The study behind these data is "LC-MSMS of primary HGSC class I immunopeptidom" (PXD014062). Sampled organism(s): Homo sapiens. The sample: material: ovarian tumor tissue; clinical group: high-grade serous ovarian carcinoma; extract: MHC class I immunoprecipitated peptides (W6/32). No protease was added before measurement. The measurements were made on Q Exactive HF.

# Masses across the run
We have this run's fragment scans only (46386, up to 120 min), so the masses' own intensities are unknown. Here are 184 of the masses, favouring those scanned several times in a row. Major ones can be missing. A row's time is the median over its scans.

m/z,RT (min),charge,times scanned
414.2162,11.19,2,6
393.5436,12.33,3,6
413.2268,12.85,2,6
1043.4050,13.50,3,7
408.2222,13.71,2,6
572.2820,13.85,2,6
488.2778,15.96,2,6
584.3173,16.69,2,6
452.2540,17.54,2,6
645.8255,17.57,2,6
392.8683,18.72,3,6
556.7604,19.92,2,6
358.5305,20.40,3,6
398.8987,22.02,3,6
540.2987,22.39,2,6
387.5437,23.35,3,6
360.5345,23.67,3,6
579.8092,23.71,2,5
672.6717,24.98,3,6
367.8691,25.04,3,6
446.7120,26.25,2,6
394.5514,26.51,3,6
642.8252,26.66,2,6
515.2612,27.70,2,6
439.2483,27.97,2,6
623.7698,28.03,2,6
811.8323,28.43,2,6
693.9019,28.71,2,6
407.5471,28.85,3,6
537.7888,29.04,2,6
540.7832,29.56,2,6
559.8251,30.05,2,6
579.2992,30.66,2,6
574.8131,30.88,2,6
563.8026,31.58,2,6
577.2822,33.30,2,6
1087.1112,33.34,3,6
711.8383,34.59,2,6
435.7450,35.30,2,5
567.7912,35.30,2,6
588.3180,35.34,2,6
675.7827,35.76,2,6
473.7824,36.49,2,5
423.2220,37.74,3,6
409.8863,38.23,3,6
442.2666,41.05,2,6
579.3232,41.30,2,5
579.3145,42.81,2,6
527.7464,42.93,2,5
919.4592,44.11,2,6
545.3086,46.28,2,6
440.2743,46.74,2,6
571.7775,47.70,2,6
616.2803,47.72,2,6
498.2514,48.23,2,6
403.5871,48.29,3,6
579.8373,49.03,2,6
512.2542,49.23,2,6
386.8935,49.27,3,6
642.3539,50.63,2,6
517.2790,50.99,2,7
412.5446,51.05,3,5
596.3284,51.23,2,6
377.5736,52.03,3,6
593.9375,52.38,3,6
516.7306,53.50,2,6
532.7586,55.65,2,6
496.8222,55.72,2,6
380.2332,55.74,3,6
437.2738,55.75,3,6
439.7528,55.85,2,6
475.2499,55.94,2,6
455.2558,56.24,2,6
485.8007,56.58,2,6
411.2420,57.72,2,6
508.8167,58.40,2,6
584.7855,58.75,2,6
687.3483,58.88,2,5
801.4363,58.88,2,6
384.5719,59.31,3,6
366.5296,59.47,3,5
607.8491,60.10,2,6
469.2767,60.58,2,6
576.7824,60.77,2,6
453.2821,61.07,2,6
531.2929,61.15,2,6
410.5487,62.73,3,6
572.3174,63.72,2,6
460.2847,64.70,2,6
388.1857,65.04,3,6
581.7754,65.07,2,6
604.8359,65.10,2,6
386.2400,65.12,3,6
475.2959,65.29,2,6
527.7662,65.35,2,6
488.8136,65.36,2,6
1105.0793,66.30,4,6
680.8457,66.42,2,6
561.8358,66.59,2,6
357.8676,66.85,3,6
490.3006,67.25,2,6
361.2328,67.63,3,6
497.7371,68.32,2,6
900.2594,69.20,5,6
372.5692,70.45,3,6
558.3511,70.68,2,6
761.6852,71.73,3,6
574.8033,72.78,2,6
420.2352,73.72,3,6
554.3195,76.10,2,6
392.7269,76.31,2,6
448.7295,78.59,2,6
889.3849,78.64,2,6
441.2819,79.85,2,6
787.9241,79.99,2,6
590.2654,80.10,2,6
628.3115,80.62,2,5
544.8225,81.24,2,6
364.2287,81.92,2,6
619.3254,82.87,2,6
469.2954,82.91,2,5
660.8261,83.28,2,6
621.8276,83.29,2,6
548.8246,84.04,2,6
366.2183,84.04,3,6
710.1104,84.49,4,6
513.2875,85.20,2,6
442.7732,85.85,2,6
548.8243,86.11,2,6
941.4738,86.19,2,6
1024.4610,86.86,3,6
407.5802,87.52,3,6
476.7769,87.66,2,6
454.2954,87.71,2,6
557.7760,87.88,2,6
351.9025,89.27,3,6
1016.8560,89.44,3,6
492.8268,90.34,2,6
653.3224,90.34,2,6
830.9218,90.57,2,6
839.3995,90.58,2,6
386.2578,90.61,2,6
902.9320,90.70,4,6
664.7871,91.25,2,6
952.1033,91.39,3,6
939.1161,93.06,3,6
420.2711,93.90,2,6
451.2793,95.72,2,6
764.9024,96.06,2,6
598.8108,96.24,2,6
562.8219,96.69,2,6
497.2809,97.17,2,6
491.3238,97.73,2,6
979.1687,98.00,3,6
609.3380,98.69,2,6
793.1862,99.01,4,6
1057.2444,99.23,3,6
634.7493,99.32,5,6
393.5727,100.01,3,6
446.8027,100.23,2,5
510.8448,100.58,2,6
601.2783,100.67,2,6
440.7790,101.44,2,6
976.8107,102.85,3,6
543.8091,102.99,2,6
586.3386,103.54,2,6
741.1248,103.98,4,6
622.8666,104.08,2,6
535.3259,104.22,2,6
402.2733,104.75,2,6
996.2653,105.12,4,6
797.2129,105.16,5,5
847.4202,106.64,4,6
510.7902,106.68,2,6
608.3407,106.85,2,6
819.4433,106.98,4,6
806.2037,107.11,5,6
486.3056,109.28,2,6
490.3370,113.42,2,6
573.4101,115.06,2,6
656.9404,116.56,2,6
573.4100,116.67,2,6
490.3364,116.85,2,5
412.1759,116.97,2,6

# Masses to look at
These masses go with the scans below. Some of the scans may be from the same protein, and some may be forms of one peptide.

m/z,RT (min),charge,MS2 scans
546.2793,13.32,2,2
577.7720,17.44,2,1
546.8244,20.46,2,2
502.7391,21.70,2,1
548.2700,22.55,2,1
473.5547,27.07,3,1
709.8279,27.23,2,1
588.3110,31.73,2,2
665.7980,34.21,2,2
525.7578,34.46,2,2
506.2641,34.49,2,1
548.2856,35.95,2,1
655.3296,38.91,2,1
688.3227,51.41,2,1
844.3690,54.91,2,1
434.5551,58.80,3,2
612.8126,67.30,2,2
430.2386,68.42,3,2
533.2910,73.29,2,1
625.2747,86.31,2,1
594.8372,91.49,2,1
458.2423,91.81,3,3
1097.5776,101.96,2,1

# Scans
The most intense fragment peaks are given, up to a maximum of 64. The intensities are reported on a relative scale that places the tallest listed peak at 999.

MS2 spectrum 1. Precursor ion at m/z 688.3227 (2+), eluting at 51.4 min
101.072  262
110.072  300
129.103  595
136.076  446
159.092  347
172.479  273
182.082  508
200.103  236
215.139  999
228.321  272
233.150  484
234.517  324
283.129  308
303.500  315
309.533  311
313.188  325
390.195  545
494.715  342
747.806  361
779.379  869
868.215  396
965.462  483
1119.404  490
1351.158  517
Likeliest peptide: RQHEVEWQTY
Probability: 90%
From: Transmembrane protein 62 (TMEM62, Q0P6H9)
Assignments: 101.072 is Q immonium, 110.072 is H immonium, 136.076 is Y immonium, 159.092 is W immonium, 182.082 is y1, 283.129 is y2, 390.195 is b6^2, 779.379 is b6, 965.462 is b7

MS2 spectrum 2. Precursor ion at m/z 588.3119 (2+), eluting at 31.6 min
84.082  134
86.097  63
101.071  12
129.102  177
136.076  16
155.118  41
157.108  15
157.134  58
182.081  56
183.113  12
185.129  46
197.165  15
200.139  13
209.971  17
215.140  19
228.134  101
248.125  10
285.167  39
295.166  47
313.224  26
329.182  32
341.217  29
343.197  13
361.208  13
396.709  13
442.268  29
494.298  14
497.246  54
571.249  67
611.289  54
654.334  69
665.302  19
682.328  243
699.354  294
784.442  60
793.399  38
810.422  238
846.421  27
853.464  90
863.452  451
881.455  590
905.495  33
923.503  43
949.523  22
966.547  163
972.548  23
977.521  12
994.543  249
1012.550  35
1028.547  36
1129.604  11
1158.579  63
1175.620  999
Likeliest peptide: RQPDNAKALY
Probability: 99%
From: Tetratricopeptide repeat protein 9C (TTC9C, Q8N5M4)
Assignments: 84.082 is K-NH3 immonium, 86.097 is L/I immonium, 101.071 is Q immonium, 136.076 is Y immonium, 157.134 is int AL-CO, 182.081 is y1, 185.129 is int AL, 200.139 is int AK, 285.167 is b2, 295.166 is y2, 313.224 is int KAL, 396.709 is b7-H2O^2, 494.298 is y4, 497.246 is b4, 611.289 is b5, 654.334 is a6, 665.302 is b6-NH3, 682.328 is b6, 793.399 is b7-NH3, 810.422 is b7, 853.464 is a8, 863.452 is b8-H2O, 881.455 is b8, 966.547 is a9, 977.521 is b9-NH3, 994.543 is b9, 1175.620 is p

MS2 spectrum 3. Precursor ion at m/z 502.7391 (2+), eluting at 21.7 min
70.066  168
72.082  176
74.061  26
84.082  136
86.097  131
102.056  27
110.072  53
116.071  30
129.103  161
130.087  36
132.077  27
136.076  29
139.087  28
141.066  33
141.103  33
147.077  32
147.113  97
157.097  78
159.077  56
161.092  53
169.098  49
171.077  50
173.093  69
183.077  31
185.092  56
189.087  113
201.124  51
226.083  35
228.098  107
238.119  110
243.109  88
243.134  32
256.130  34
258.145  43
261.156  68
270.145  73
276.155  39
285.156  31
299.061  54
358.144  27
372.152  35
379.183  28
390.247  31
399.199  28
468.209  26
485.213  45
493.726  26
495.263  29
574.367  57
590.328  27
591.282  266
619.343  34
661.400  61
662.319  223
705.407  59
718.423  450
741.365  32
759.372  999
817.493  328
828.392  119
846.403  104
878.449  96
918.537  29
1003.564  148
Likeliest peptide: ASSPASPMEK
Probability: 99%
From: Circadian-associated transcriptional repressor (CIART, Q8N365)
Assignments: 70.066 is P immonium, 84.082 is K-NH3 immonium, 102.056 is E immonium, 129.103 is y1-H2O, 130.087 is y1-NH3, 141.066 is b2-H2O, 141.103 is int PA-CO, 147.113 is y1, 157.097 is int SP-CO, 159.077 is b2, 169.098 is int PA, 185.092 is int SP, 228.098 is b3-H2O, 238.119 is int SPA-H2O, 256.130 is int SPA, 258.145 is y2-H2O, 276.155 is y2, 358.144 is int PME, 591.282 is y5, 662.319 is y6, 741.365 is y7-H2O, 759.372 is y7, 828.392 is y8-H2O, 846.403 is y8
Likely co-fragmented peptide: STVGSAISRK, charge 2, m/z 503.29; its peaks: 189.087 is b2, 390.247 is y3, 574.367 is y5, 661.400 is y6, 718.423 is y7, 817.493 is y8, 918.537 is y9

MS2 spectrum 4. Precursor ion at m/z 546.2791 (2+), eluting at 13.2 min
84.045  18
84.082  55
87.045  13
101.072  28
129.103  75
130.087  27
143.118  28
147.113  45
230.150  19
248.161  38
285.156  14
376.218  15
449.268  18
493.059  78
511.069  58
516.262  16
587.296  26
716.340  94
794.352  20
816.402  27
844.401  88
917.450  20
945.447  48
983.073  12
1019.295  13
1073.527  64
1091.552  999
Likeliest peptide: RVMEAEQTK
Probability: 99%
From: SH3 domain-binding protein 5 (SH3BP5, O60239)
Assignments: 84.045 is E-H2O immonium, 84.082 is K-NH3 immonium, 101.072 is Q immonium, 129.103 is y1-H2O, 130.087 is y1-NH3, 147.113 is y1, 230.150 is y2-H2O, 248.161 is y2, 376.218 is y3, 516.262 is b4, 587.296 is b5, 716.340 is b6, 816.402 is a7, 844.401 is b7, 917.450 is y8-H2O, 945.447 is b8, 1091.552 is p

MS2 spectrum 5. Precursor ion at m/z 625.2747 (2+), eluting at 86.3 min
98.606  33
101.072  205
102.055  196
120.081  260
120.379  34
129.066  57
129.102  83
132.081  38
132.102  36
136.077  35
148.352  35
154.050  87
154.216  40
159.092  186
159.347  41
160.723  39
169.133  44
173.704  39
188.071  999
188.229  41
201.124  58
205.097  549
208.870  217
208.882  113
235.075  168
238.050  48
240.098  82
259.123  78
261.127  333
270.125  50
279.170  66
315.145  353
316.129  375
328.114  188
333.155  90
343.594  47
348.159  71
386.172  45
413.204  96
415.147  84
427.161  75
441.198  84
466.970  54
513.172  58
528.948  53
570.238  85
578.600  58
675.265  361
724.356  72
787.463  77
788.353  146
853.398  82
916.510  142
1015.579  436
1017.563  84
Likeliest peptide: M[Oxidation]LSPDDIEQW
Probability: 99%
From: Cellular tumor antigen p53 (TP53, P04637)
Assignments: 101.072 is Q immonium, 102.055 is E immonium, 159.092 is W immonium, 205.097 is y1, 261.127 is b2, 315.145 is y2-H2O, 316.129 is y2-NH3, 328.114 is int PDD, 333.155 is y2, 348.159 is b3, 413.204 is int LSPD, 415.147 is int SPDD, 441.198 is int PDDI, 570.238 is int PDDIE, 675.265 is b6, 724.356 is b7-CH4SO, 788.353 is b7, 853.398 is b8-CH4SO

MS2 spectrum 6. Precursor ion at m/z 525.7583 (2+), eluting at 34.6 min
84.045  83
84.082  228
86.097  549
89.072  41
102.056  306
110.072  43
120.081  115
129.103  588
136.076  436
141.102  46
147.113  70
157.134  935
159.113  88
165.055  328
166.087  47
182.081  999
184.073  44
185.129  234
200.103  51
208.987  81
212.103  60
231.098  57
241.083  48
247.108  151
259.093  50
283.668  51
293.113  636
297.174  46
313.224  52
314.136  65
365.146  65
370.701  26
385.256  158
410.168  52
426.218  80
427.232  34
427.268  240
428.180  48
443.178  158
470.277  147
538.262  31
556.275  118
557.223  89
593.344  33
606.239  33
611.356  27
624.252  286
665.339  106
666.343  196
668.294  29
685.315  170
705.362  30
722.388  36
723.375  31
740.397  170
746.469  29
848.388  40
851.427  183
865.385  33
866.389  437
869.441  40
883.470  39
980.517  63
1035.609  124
Likeliest peptide: ALKNPSEEY
Probability: 99%
From: DNA mismatch repair protein Mlh1 (MLH1, P40692)
Assignments: 84.045 is E-H2O immonium, 84.082 is K-NH3 immonium, 86.097 is L/I immonium, 102.056 is E immonium, 136.076 is Y immonium, 157.134 is a2, 182.081 is y1, 185.129 is b2, 212.103 is int NP, 231.098 is int EE-CO, 241.083 is int EE-H2O, 259.093 is int EE, 293.113 is y2-H2O, 297.174 is b6-H2O^2, 313.224 is b3, 314.136 is int PSE, 370.701 is b7^2, 426.218 is b8-H2O^2, 427.232 is int KNPS, 427.268 is b4, 428.180 is int NPSE, 443.178 is int PSEE, 593.344 is b6-H2O, 606.239 is y5-H2O, 611.356 is b6, 624.252 is y5, 722.388 is b7-H2O, 723.375 is b7-NH3, 740.397 is b7, 848.388 is y7-H2O, 851.427 is b8-H2O, 866.389 is y7, 869.441 is b8

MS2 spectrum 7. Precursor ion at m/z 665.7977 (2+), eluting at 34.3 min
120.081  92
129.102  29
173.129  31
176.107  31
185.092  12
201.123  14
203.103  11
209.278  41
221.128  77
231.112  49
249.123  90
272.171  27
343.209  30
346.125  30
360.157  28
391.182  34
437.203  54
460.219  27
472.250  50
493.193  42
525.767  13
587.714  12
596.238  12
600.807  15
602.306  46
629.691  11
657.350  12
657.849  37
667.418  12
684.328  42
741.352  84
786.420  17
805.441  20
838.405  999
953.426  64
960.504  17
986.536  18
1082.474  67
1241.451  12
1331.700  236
Likeliest peptide: FTEDPGPDEAPR
Probability: 99%
From: Cellular tumor antigen p53 (TP53, P04637)
Assignments: 120.081 is F immonium, 221.128 is a2, 231.112 is b2-H2O, 249.123 is b2, 272.171 is y2, 343.209 is y3, 346.125 is int TED, 360.157 is b3-H2O, 472.250 is y4, 493.193 is b4, 684.328 is y6, 741.352 is y7, 838.405 is y8, 953.426 is y9, 1082.474 is y10

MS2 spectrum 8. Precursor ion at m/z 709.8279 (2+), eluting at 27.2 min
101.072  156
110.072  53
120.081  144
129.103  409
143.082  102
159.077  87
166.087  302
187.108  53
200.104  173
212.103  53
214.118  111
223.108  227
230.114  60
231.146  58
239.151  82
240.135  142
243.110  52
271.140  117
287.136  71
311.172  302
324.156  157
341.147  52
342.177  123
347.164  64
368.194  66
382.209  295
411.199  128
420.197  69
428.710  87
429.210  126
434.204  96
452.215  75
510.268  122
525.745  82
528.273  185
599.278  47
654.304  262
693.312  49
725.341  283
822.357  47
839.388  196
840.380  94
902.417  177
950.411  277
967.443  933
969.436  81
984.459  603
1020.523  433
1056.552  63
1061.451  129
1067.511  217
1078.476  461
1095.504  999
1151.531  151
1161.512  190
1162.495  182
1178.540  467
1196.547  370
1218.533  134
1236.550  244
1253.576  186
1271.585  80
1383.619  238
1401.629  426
Likeliest peptide: KQMEHANQQTGF
Probability: 99%
From: G protein pathway suppressor 2 (GPS2, Q13227)
Assignments: 101.072 is Q immonium, 110.072 is H immonium, 120.081 is F immonium, 159.077 is int TG, 166.087 is y1, 212.103 is int QT-H2O, 223.108 is y2, 230.114 is int QT, 239.151 is b2-H2O, 240.135 is b2-NH3, 243.110 is int NQ, 287.136 is int QTG, 324.156 is y3, 420.197 is b7^2, 434.204 is y4-H2O, 452.215 is y4, 654.304 is b5, 725.341 is b6, 822.357 is b7-NH3, 839.388 is b7, 902.417 is y8, 950.411 is b8-NH3, 967.443 is b8, 1067.511 is a9, 1078.476 is b9-NH3, 1095.504 is b9, 1162.495 is y10, 1178.540 is b10-H2O, 1196.547 is b10, 1236.550 is b11-NH3, 1253.576 is b11

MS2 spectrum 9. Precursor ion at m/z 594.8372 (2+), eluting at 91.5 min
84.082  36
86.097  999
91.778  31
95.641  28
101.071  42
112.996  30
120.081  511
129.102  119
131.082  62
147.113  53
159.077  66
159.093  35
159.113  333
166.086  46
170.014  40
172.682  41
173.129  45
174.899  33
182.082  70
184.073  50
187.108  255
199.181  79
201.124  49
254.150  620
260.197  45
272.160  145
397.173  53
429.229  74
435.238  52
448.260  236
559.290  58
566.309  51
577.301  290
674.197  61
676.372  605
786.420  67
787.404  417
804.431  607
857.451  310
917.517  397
Likeliest peptide: GTLLQVEGMLK
Probability: 99%
From: Circadian-associated transcriptional repressor (CIART, Q8N365)
Assignments: 84.082 is K-NH3 immonium, 86.097 is L/I immonium, 101.071 is Q immonium, 129.102 is y1-H2O, 131.082 is a2, 147.113 is y1, 159.077 is b2, 254.150 is b3-H2O, 260.197 is y2, 272.160 is b3, 448.260 is y4, 559.290 is y5-H2O, 577.301 is y5, 676.372 is y6, 786.420 is y7-H2O, 787.404 is y7-NH3, 804.431 is y7, 917.517 is y8

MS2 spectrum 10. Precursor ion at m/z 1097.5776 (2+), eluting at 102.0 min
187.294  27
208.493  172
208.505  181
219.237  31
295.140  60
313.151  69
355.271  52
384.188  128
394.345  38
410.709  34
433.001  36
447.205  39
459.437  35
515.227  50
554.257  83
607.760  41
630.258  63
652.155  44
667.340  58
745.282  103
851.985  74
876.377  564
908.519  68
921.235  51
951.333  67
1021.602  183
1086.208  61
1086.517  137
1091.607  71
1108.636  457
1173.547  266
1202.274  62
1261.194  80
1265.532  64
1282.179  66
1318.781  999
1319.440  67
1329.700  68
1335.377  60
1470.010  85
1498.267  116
Likeliest peptide: KLLPENNVLSPLPSQAMDDL
Probability: 90%
From: Cellular tumor antigen p53 (TP53, P04637)
Assignments: 295.140 is int PSQ-H2O, 313.151 is int PSQ, 355.271 is b3, 384.188 is int PSQA, 515.227 is int PSQAM, 554.257 is int PENNV, 630.258 is int PSQAMD, 667.340 is int PENNVL, 876.377 is y8, 908.519 is b8, 1021.602 is b9, 1086.517 is y10, 1091.607 is b10-NH3, 1108.636 is b10, 1173.547 is y11, 1318.781 is b12

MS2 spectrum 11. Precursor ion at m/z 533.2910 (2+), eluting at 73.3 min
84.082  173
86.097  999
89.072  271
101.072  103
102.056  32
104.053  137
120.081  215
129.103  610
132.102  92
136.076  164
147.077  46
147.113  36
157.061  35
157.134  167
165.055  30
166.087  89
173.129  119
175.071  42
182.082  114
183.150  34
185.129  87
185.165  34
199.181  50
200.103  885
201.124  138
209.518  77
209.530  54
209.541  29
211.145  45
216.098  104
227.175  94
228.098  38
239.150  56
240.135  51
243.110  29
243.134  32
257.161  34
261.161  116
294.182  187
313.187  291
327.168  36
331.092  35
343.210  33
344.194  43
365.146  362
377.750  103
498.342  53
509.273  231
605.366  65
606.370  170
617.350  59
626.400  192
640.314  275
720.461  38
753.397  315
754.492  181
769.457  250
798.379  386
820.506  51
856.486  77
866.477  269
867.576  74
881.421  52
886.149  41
Likeliest peptide: AQLLMSQKF
Probability: 99%
From: Disks large-associated protein 4 (DLGAP4, Q9Y2H0) (or a close relative)
Assignments: 84.082 is K-NH3 immonium, 86.097 is L/I immonium, 101.072 is Q immonium, 104.053 is M immonium, 120.081 is F immonium, 166.087 is y1, 199.181 is int LL-CO, 200.103 is b2, 216.098 is int SQ, 227.175 is int LL, 257.161 is int QK, 294.182 is y2, 313.187 is b3, 344.194 is int SQK, 509.273 is y4, 640.314 is y5, 753.397 is y6, 866.477 is y7

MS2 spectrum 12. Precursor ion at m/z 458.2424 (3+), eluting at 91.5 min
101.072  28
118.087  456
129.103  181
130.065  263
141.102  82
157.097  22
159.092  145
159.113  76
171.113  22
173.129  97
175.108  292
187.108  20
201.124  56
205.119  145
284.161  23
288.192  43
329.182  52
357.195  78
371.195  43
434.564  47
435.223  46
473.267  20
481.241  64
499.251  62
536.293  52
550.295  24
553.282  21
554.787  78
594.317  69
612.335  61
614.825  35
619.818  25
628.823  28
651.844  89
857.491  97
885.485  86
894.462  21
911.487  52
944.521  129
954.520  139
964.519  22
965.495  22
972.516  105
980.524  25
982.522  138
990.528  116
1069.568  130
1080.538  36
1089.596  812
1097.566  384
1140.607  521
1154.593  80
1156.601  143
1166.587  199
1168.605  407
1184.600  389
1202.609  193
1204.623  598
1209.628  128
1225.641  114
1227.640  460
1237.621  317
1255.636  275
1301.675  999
Likeliest peptide: APDSRRWLWSV
Probability: 99%
From: Myelin protein zero-like protein 1 (MPZL1, O95297)
Assignments: 118.087 is y1, 141.102 is a2, 159.092 is W immonium, 187.108 is y2-H2O, 205.119 is y2, 434.564 is y10^3, 435.223 is b7^2, 536.293 is y8-H2O^2, 964.519 is b8-H2O, 965.495 is b8-NH3, 982.522 is b8, 1089.596 is y8, 1140.607 is a9, 1168.605 is b9, 1204.623 is y9, 1227.640 is a10, 1237.621 is b10-H2O, 1255.636 is b10, 1301.675 is y10

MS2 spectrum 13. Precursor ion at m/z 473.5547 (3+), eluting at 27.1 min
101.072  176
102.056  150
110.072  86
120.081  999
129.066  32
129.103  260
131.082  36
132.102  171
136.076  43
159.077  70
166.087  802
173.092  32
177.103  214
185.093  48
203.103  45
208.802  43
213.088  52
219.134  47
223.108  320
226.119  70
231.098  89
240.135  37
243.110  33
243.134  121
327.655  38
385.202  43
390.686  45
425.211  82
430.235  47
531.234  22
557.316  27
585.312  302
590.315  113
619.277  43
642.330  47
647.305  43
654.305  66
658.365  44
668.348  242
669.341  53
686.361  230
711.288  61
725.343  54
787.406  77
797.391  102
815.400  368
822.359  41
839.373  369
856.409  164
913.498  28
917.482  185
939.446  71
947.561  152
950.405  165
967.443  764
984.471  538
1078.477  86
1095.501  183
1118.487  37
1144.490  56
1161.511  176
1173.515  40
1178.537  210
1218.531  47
The same neutral mass as scan 8, in a different charge state and at about the same time. Shared peaks include that scan's b5, b6, b8, b9, y1 and y2.
Likeliest peptide: KQMEHANQQTGF
Probability: 99%
From: G protein pathway suppressor 2 (GPS2, Q13227)
Assignments: 101.072 is Q immonium, 102.056 is E immonium, 110.072 is H immonium, 120.081 is F immonium, 131.082 is int TG-CO, 159.077 is int TG, 166.087 is y1, 223.108 is y2, 240.135 is b2-NH3, 243.110 is int NQ, 327.655 is b5^2, 654.305 is b5, 725.343 is b6, 822.359 is b7-NH3, 939.446 is a8, 967.443 is b8, 1078.477 is b9-NH3, 1095.501 is b9, 1144.490 is y10-H2O, 1178.537 is b10-H2O

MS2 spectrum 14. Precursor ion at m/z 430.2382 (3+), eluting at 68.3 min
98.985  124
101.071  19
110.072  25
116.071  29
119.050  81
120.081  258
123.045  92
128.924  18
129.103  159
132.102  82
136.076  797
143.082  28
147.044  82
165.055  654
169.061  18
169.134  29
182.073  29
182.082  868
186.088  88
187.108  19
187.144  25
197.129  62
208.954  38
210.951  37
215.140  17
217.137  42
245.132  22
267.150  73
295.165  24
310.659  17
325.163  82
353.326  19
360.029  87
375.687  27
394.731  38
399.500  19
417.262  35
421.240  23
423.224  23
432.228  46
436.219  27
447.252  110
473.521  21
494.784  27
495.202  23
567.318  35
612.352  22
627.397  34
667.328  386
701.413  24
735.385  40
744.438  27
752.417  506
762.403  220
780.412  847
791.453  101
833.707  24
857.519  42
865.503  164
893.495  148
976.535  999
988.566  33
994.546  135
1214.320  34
Likeliest peptide: GQHRSTIITLY
Probability: 99%
From: Equilibrative nucleobase transporter 1 (SLC43A3, Q8NBI5)
Assignments: 101.071 is Q immonium, 110.072 is H immonium, 136.076 is Y immonium, 169.061 is b2-NH3, 182.082 is y1, 186.088 is b2, 187.144 is int TI-CO, 197.129 is int TI-H2O, 215.140 is int TI, 295.165 is y2, 325.163 is b6-H2O^2, 447.252 is b8^2, 667.328 is b6, 752.417 is a7, 762.403 is b7-H2O, 780.412 is b7, 865.503 is a8, 893.495 is b8, 976.535 is b9-H2O, 994.546 is b9

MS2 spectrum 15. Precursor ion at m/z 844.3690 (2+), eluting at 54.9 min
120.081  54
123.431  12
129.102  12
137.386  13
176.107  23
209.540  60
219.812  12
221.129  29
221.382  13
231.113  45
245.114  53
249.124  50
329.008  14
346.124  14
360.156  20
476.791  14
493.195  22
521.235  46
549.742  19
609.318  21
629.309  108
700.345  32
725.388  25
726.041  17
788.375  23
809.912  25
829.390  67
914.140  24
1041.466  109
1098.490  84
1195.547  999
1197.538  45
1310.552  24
Against scan 7, the neutral mass is about 357.14 Da heavier. Shared peaks include scan 7's b2 and b4. Shifted by that mass: scan 7's y2 to 629.309 (y5 here), y3 to 700.345 (y6 here), y4 to 829.390 (y7 here), y6 to 1041.466 (y9 here), y7 to 1098.490 (y10 here).
Likeliest peptide: FTEDPGPDEAPRMPE
Probability: 99%
From: Cellular tumor antigen p53 (TP53, P04637)
Assignments: 120.081 is F immonium, 221.129 is a2, 231.113 is b2-H2O, 245.114 is y2, 249.124 is b2, 346.124 is int TED, 360.156 is b3-H2O, 493.195 is b4, 521.235 is y9^2, 549.742 is y10^2, 629.309 is y5, 700.345 is y6, 829.390 is y7, 1041.466 is y9, 1098.490 is y10, 1195.547 is y11, 1310.552 is y12

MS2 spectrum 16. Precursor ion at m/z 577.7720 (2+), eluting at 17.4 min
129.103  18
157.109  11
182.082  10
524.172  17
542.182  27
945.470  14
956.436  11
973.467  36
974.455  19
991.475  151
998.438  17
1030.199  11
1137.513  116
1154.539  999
Likeliest peptide: RQAMRNSEY
Probability: 90%
From: Xaa-Pro aminopeptidase 1 (XPNPEP1, Q9NQW7)
Assignments: 182.082 is y1, 945.470 is a8, 956.436 is b8-NH3, 973.467 is b8, 998.438 is y8, 1154.539 is p

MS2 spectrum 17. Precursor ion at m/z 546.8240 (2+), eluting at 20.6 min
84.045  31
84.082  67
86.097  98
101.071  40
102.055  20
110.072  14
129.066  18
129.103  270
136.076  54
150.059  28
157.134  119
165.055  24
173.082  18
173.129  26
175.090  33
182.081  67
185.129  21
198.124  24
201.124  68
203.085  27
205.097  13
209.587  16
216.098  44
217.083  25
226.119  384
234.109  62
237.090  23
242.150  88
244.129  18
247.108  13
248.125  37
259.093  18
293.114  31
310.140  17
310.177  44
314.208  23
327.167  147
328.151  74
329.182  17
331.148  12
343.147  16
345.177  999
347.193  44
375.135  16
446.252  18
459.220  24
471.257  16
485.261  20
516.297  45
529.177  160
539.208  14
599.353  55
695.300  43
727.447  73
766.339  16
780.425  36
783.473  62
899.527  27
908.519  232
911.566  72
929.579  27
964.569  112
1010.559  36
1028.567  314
Likeliest peptide: AIKDKQVKY
Probability: 98%
From: Mortality factor 4-like protein 1 (MORF4L1, Q9UBU8)
Assignments: 84.045 is Q-NH3 immonium, 84.082 is K-NH3 immonium, 86.097 is L/I immonium, 101.071 is Q immonium, 136.076 is Y immonium, 157.134 is a2, 182.081 is y1, 185.129 is b2, 310.177 is y2, 446.252 is y7-NH3^2, 780.425 is y6, 783.473 is b7, 908.519 is y7, 911.566 is b8

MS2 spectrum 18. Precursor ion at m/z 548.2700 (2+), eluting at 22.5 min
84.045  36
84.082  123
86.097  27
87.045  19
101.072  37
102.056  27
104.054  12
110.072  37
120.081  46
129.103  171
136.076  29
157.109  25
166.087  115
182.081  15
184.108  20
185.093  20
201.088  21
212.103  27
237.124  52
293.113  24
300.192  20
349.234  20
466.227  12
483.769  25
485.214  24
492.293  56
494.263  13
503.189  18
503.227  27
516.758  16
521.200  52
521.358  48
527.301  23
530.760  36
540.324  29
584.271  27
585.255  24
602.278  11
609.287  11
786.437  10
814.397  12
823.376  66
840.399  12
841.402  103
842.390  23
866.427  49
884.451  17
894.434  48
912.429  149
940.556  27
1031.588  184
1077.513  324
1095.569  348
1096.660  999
Likeliest peptide: QTKEDKEAF
Probability: 99%
From: Inositol 1,4,5-trisphosphate-gated calcium channel ITPR2 (ITPR2, Q14571)
Assignments: 84.045 is E-H2O immonium, 84.082 is K-NH3 immonium, 101.072 is a1, 102.056 is E immonium, 120.081 is F immonium, 166.087 is y1, 212.103 is b2-H2O, 237.124 is y2, 494.263 is y4, 584.271 is b5-H2O, 585.255 is b5-NH3, 602.278 is b5, 609.287 is y5, 841.402 is b7-H2O, 842.390 is b7-NH3, 866.427 is y7

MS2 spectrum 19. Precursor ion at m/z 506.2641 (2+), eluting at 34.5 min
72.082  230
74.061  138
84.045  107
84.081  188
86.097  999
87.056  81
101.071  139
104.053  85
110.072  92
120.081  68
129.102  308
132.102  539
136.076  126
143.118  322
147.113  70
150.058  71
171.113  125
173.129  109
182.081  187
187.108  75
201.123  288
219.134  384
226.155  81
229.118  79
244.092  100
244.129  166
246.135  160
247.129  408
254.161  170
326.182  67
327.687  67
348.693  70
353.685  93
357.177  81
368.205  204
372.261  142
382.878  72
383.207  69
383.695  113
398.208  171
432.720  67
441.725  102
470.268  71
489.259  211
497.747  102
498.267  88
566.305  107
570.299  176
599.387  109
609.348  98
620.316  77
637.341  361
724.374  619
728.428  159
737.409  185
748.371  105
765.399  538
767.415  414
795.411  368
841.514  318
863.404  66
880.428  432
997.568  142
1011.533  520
Likeliest peptide: NPRPTAQDL
Probability: 99%
From: Disks large-associated protein 4 (DLGAP4, Q9Y2H0)
Assignments: 74.061 is T immonium, 84.045 is Q-NH3 immonium, 86.097 is L/I immonium, 87.056 is a1, 101.071 is Q immonium, 132.102 is y1, 229.118 is y2-H2O, 247.129 is y2, 357.177 is y3-H2O, 368.205 is b3, 383.207 is b7^2, 497.747 is p-NH3^2, 566.305 is b5, 609.348 is a6, 620.316 is b6-NH3, 637.341 is b6, 737.409 is a7, 748.371 is b7-NH3, 765.399 is b7, 863.404 is b8-NH3, 880.428 is b8
Likely co-fragmented peptide: AVIENLPKK, charge 2, m/z 506.31; its peaks: 147.113 is y1, 171.113 is b2, 372.261 is y3, 599.387 is y5, 728.428 is y6, 841.514 is y7

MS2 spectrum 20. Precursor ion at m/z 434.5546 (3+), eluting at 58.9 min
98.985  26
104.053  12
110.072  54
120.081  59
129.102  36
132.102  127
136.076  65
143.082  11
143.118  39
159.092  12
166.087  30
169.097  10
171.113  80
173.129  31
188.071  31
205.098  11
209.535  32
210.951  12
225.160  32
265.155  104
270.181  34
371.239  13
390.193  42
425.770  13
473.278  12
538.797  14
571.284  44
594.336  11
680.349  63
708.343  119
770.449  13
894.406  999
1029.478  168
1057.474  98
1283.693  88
Likeliest peptide: RPSETHADYLL
Probability: 99%
From: E3 ubiquitin-protein ligase XIAP (XIAP, P98170)
Assignments: 110.072 is H immonium, 132.102 is y1, 136.076 is Y immonium, 390.193 is b7^2, 571.284 is b5, 680.349 is a6, 708.343 is b6, 894.406 is b8, 1029.478 is a9, 1057.474 is b9

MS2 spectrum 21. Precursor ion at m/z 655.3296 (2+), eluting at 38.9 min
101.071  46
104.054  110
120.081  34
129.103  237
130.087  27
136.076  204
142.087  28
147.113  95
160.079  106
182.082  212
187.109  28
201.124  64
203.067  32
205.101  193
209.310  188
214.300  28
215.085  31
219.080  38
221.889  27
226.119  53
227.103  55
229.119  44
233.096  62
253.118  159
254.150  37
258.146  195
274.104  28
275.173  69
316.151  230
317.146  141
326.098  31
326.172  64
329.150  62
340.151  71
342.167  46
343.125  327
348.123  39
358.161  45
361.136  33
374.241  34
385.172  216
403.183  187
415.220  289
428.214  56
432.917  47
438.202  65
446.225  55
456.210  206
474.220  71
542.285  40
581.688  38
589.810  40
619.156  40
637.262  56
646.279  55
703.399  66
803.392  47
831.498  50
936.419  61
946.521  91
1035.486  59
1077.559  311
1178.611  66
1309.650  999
Likeliest peptide: MTMDKSELVQK
Probability: 99%
From: 14-3-3 protein beta/alpha (YWHAB, P31946)
Assignments: 101.071 is Q immonium, 104.054 is M immonium, 129.103 is y1-H2O, 130.087 is y1-NH3, 147.113 is y1, 205.101 is a2, 215.085 is b2-H2O, 233.096 is b2, 258.146 is y2-NH3, 275.173 is y2, 348.123 is int TMD, 374.241 is y3, 589.810 is y10^2, 703.399 is y6, 831.498 is y7, 936.419 is b8, 946.521 is y8, 1035.486 is b9, 1077.559 is y9, 1178.611 is y10, 1309.650 is p

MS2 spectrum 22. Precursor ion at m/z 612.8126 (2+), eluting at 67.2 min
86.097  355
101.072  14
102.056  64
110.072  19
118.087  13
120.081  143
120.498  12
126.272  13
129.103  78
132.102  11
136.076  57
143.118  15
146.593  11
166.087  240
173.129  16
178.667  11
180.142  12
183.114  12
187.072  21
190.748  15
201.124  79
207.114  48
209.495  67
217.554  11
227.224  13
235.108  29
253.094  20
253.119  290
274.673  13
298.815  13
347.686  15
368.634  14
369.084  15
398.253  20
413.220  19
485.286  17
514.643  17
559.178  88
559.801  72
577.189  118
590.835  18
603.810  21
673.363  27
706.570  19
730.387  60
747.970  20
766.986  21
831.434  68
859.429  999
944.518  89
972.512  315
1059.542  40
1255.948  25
Likeliest peptide: RQISTSGELSF
Probability: 99%
From: Spatacsin (SPG11, Q96JI7)
Assignments: 86.097 is L/I immonium, 101.072 is Q immonium, 102.056 is E immonium, 120.081 is F immonium, 166.087 is y1, 173.129 is int IS-CO, 183.114 is int IS-H2O, 187.072 is int GE, 201.124 is int IS, 235.108 is y2-H2O, 253.119 is y2, 398.253 is b3, 485.286 is b4, 603.810 is p-H2O^2, 673.363 is b6, 730.387 is b7, 831.434 is a8, 859.429 is b8, 944.518 is a9, 972.512 is b9, 1059.542 is b10

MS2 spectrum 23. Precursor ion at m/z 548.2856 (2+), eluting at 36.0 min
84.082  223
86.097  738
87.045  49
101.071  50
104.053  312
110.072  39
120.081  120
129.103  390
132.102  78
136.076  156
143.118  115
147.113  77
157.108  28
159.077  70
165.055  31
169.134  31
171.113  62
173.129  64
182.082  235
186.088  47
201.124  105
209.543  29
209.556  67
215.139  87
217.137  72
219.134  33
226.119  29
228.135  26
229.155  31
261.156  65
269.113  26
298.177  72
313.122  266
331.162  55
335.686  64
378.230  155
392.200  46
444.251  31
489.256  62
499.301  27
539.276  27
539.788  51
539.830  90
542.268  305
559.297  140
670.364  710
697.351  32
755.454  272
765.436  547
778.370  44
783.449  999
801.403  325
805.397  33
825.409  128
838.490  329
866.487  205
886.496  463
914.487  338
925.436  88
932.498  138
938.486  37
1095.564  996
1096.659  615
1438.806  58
Likeliest peptide: RQAGEKIMY
Probability: 99%
From: Inositol 1,4,5-trisphosphate-gated calcium channel ITPR2 (ITPR2, Q14571)
Assignments: 84.082 is K-NH3 immonium, 86.097 is L/I immonium, 101.071 is Q immonium, 104.053 is M immonium, 136.076 is Y immonium, 182.082 is y1, 313.122 is y2, 335.686 is b6^2, 539.276 is p-H2O^2, 542.268 is b5, 670.364 is b6, 755.454 is a7, 765.436 is b7-H2O, 783.449 is b7, 886.496 is a8, 914.487 is b8, 1095.564 is p

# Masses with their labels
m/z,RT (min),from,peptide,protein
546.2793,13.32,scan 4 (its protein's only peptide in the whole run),RVMEAEQTK,SH3BP5 (rests on one peptide)
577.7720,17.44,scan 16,RQAMRNSEY,XPNPEP1
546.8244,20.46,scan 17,AIKDKQVKY,MORF4L1
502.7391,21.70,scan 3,ASSPASPMEK,CIART
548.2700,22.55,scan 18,QTKEDKEAF,ITPR2
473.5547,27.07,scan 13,KQMEHANQQTGF,GPS2
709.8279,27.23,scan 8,KQMEHANQQTGF,GPS2
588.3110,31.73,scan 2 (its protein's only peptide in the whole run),RQPDNAKALY,TTC9C (rests on one peptide)
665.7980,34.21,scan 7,FTEDPGPDEAPR,TP53
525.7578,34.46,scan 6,ALKNPSEEY,MLH1
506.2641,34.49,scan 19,NPRPTAQDL,DLGAP4
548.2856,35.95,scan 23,RQAGEKIMY,ITPR2
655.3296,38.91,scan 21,MTMDKSELVQK,YWHAB
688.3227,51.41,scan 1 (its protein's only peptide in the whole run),RQHEVEWQTY,TMEM62 (rests on one peptide)
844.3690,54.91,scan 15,FTEDPGPDEAPRMPE,TP53
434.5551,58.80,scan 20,RPSETHADYLL,XIAP
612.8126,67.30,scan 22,RQISTSGELSF,SPG11
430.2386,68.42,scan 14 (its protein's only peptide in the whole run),GQHRSTIITLY,SLC43A3 (rests on one peptide)
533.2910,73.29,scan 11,AQLLMSQKF,DLGAP4 (or a close relative)
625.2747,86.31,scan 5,M[Oxidation]LSPDDIEQW,TP53
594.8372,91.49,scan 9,GTLLQVEGMLK,CIART
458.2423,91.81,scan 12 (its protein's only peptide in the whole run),APDSRRWLWSV,MPZL1 (rests on one peptide)
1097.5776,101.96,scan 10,KLLPENNVLSPLPSQAMDDL,TP53

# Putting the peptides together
- Scans 3 and 9: 2 peptides of Circadian-associated transcriptional repressor (CIART, Q8N365). These scans cover residues 179-189 and 222-231 of its 385 residues.
- Scans 5, 7, 10 and 15: 4 peptides of Cellular tumor antigen p53 (TP53, P04637). These scans cover residues 24-68 of its 393 residues.
- Scans 11 and 19: 2 peptides of Disks large-associated protein 4 (DLGAP4, Q9Y2H0). These scans cover residues 849-857 and 873-881 of its 992 residues. 1 of the peptides could also come from a close relative.
- Scans 18 and 23: 2 peptides of Inositol 1,4,5-trisphosphate-gated calcium channel ITPR2 (ITPR2, Q14571). These scans cover residues 344-352 and 421-429 of its 2701 residues.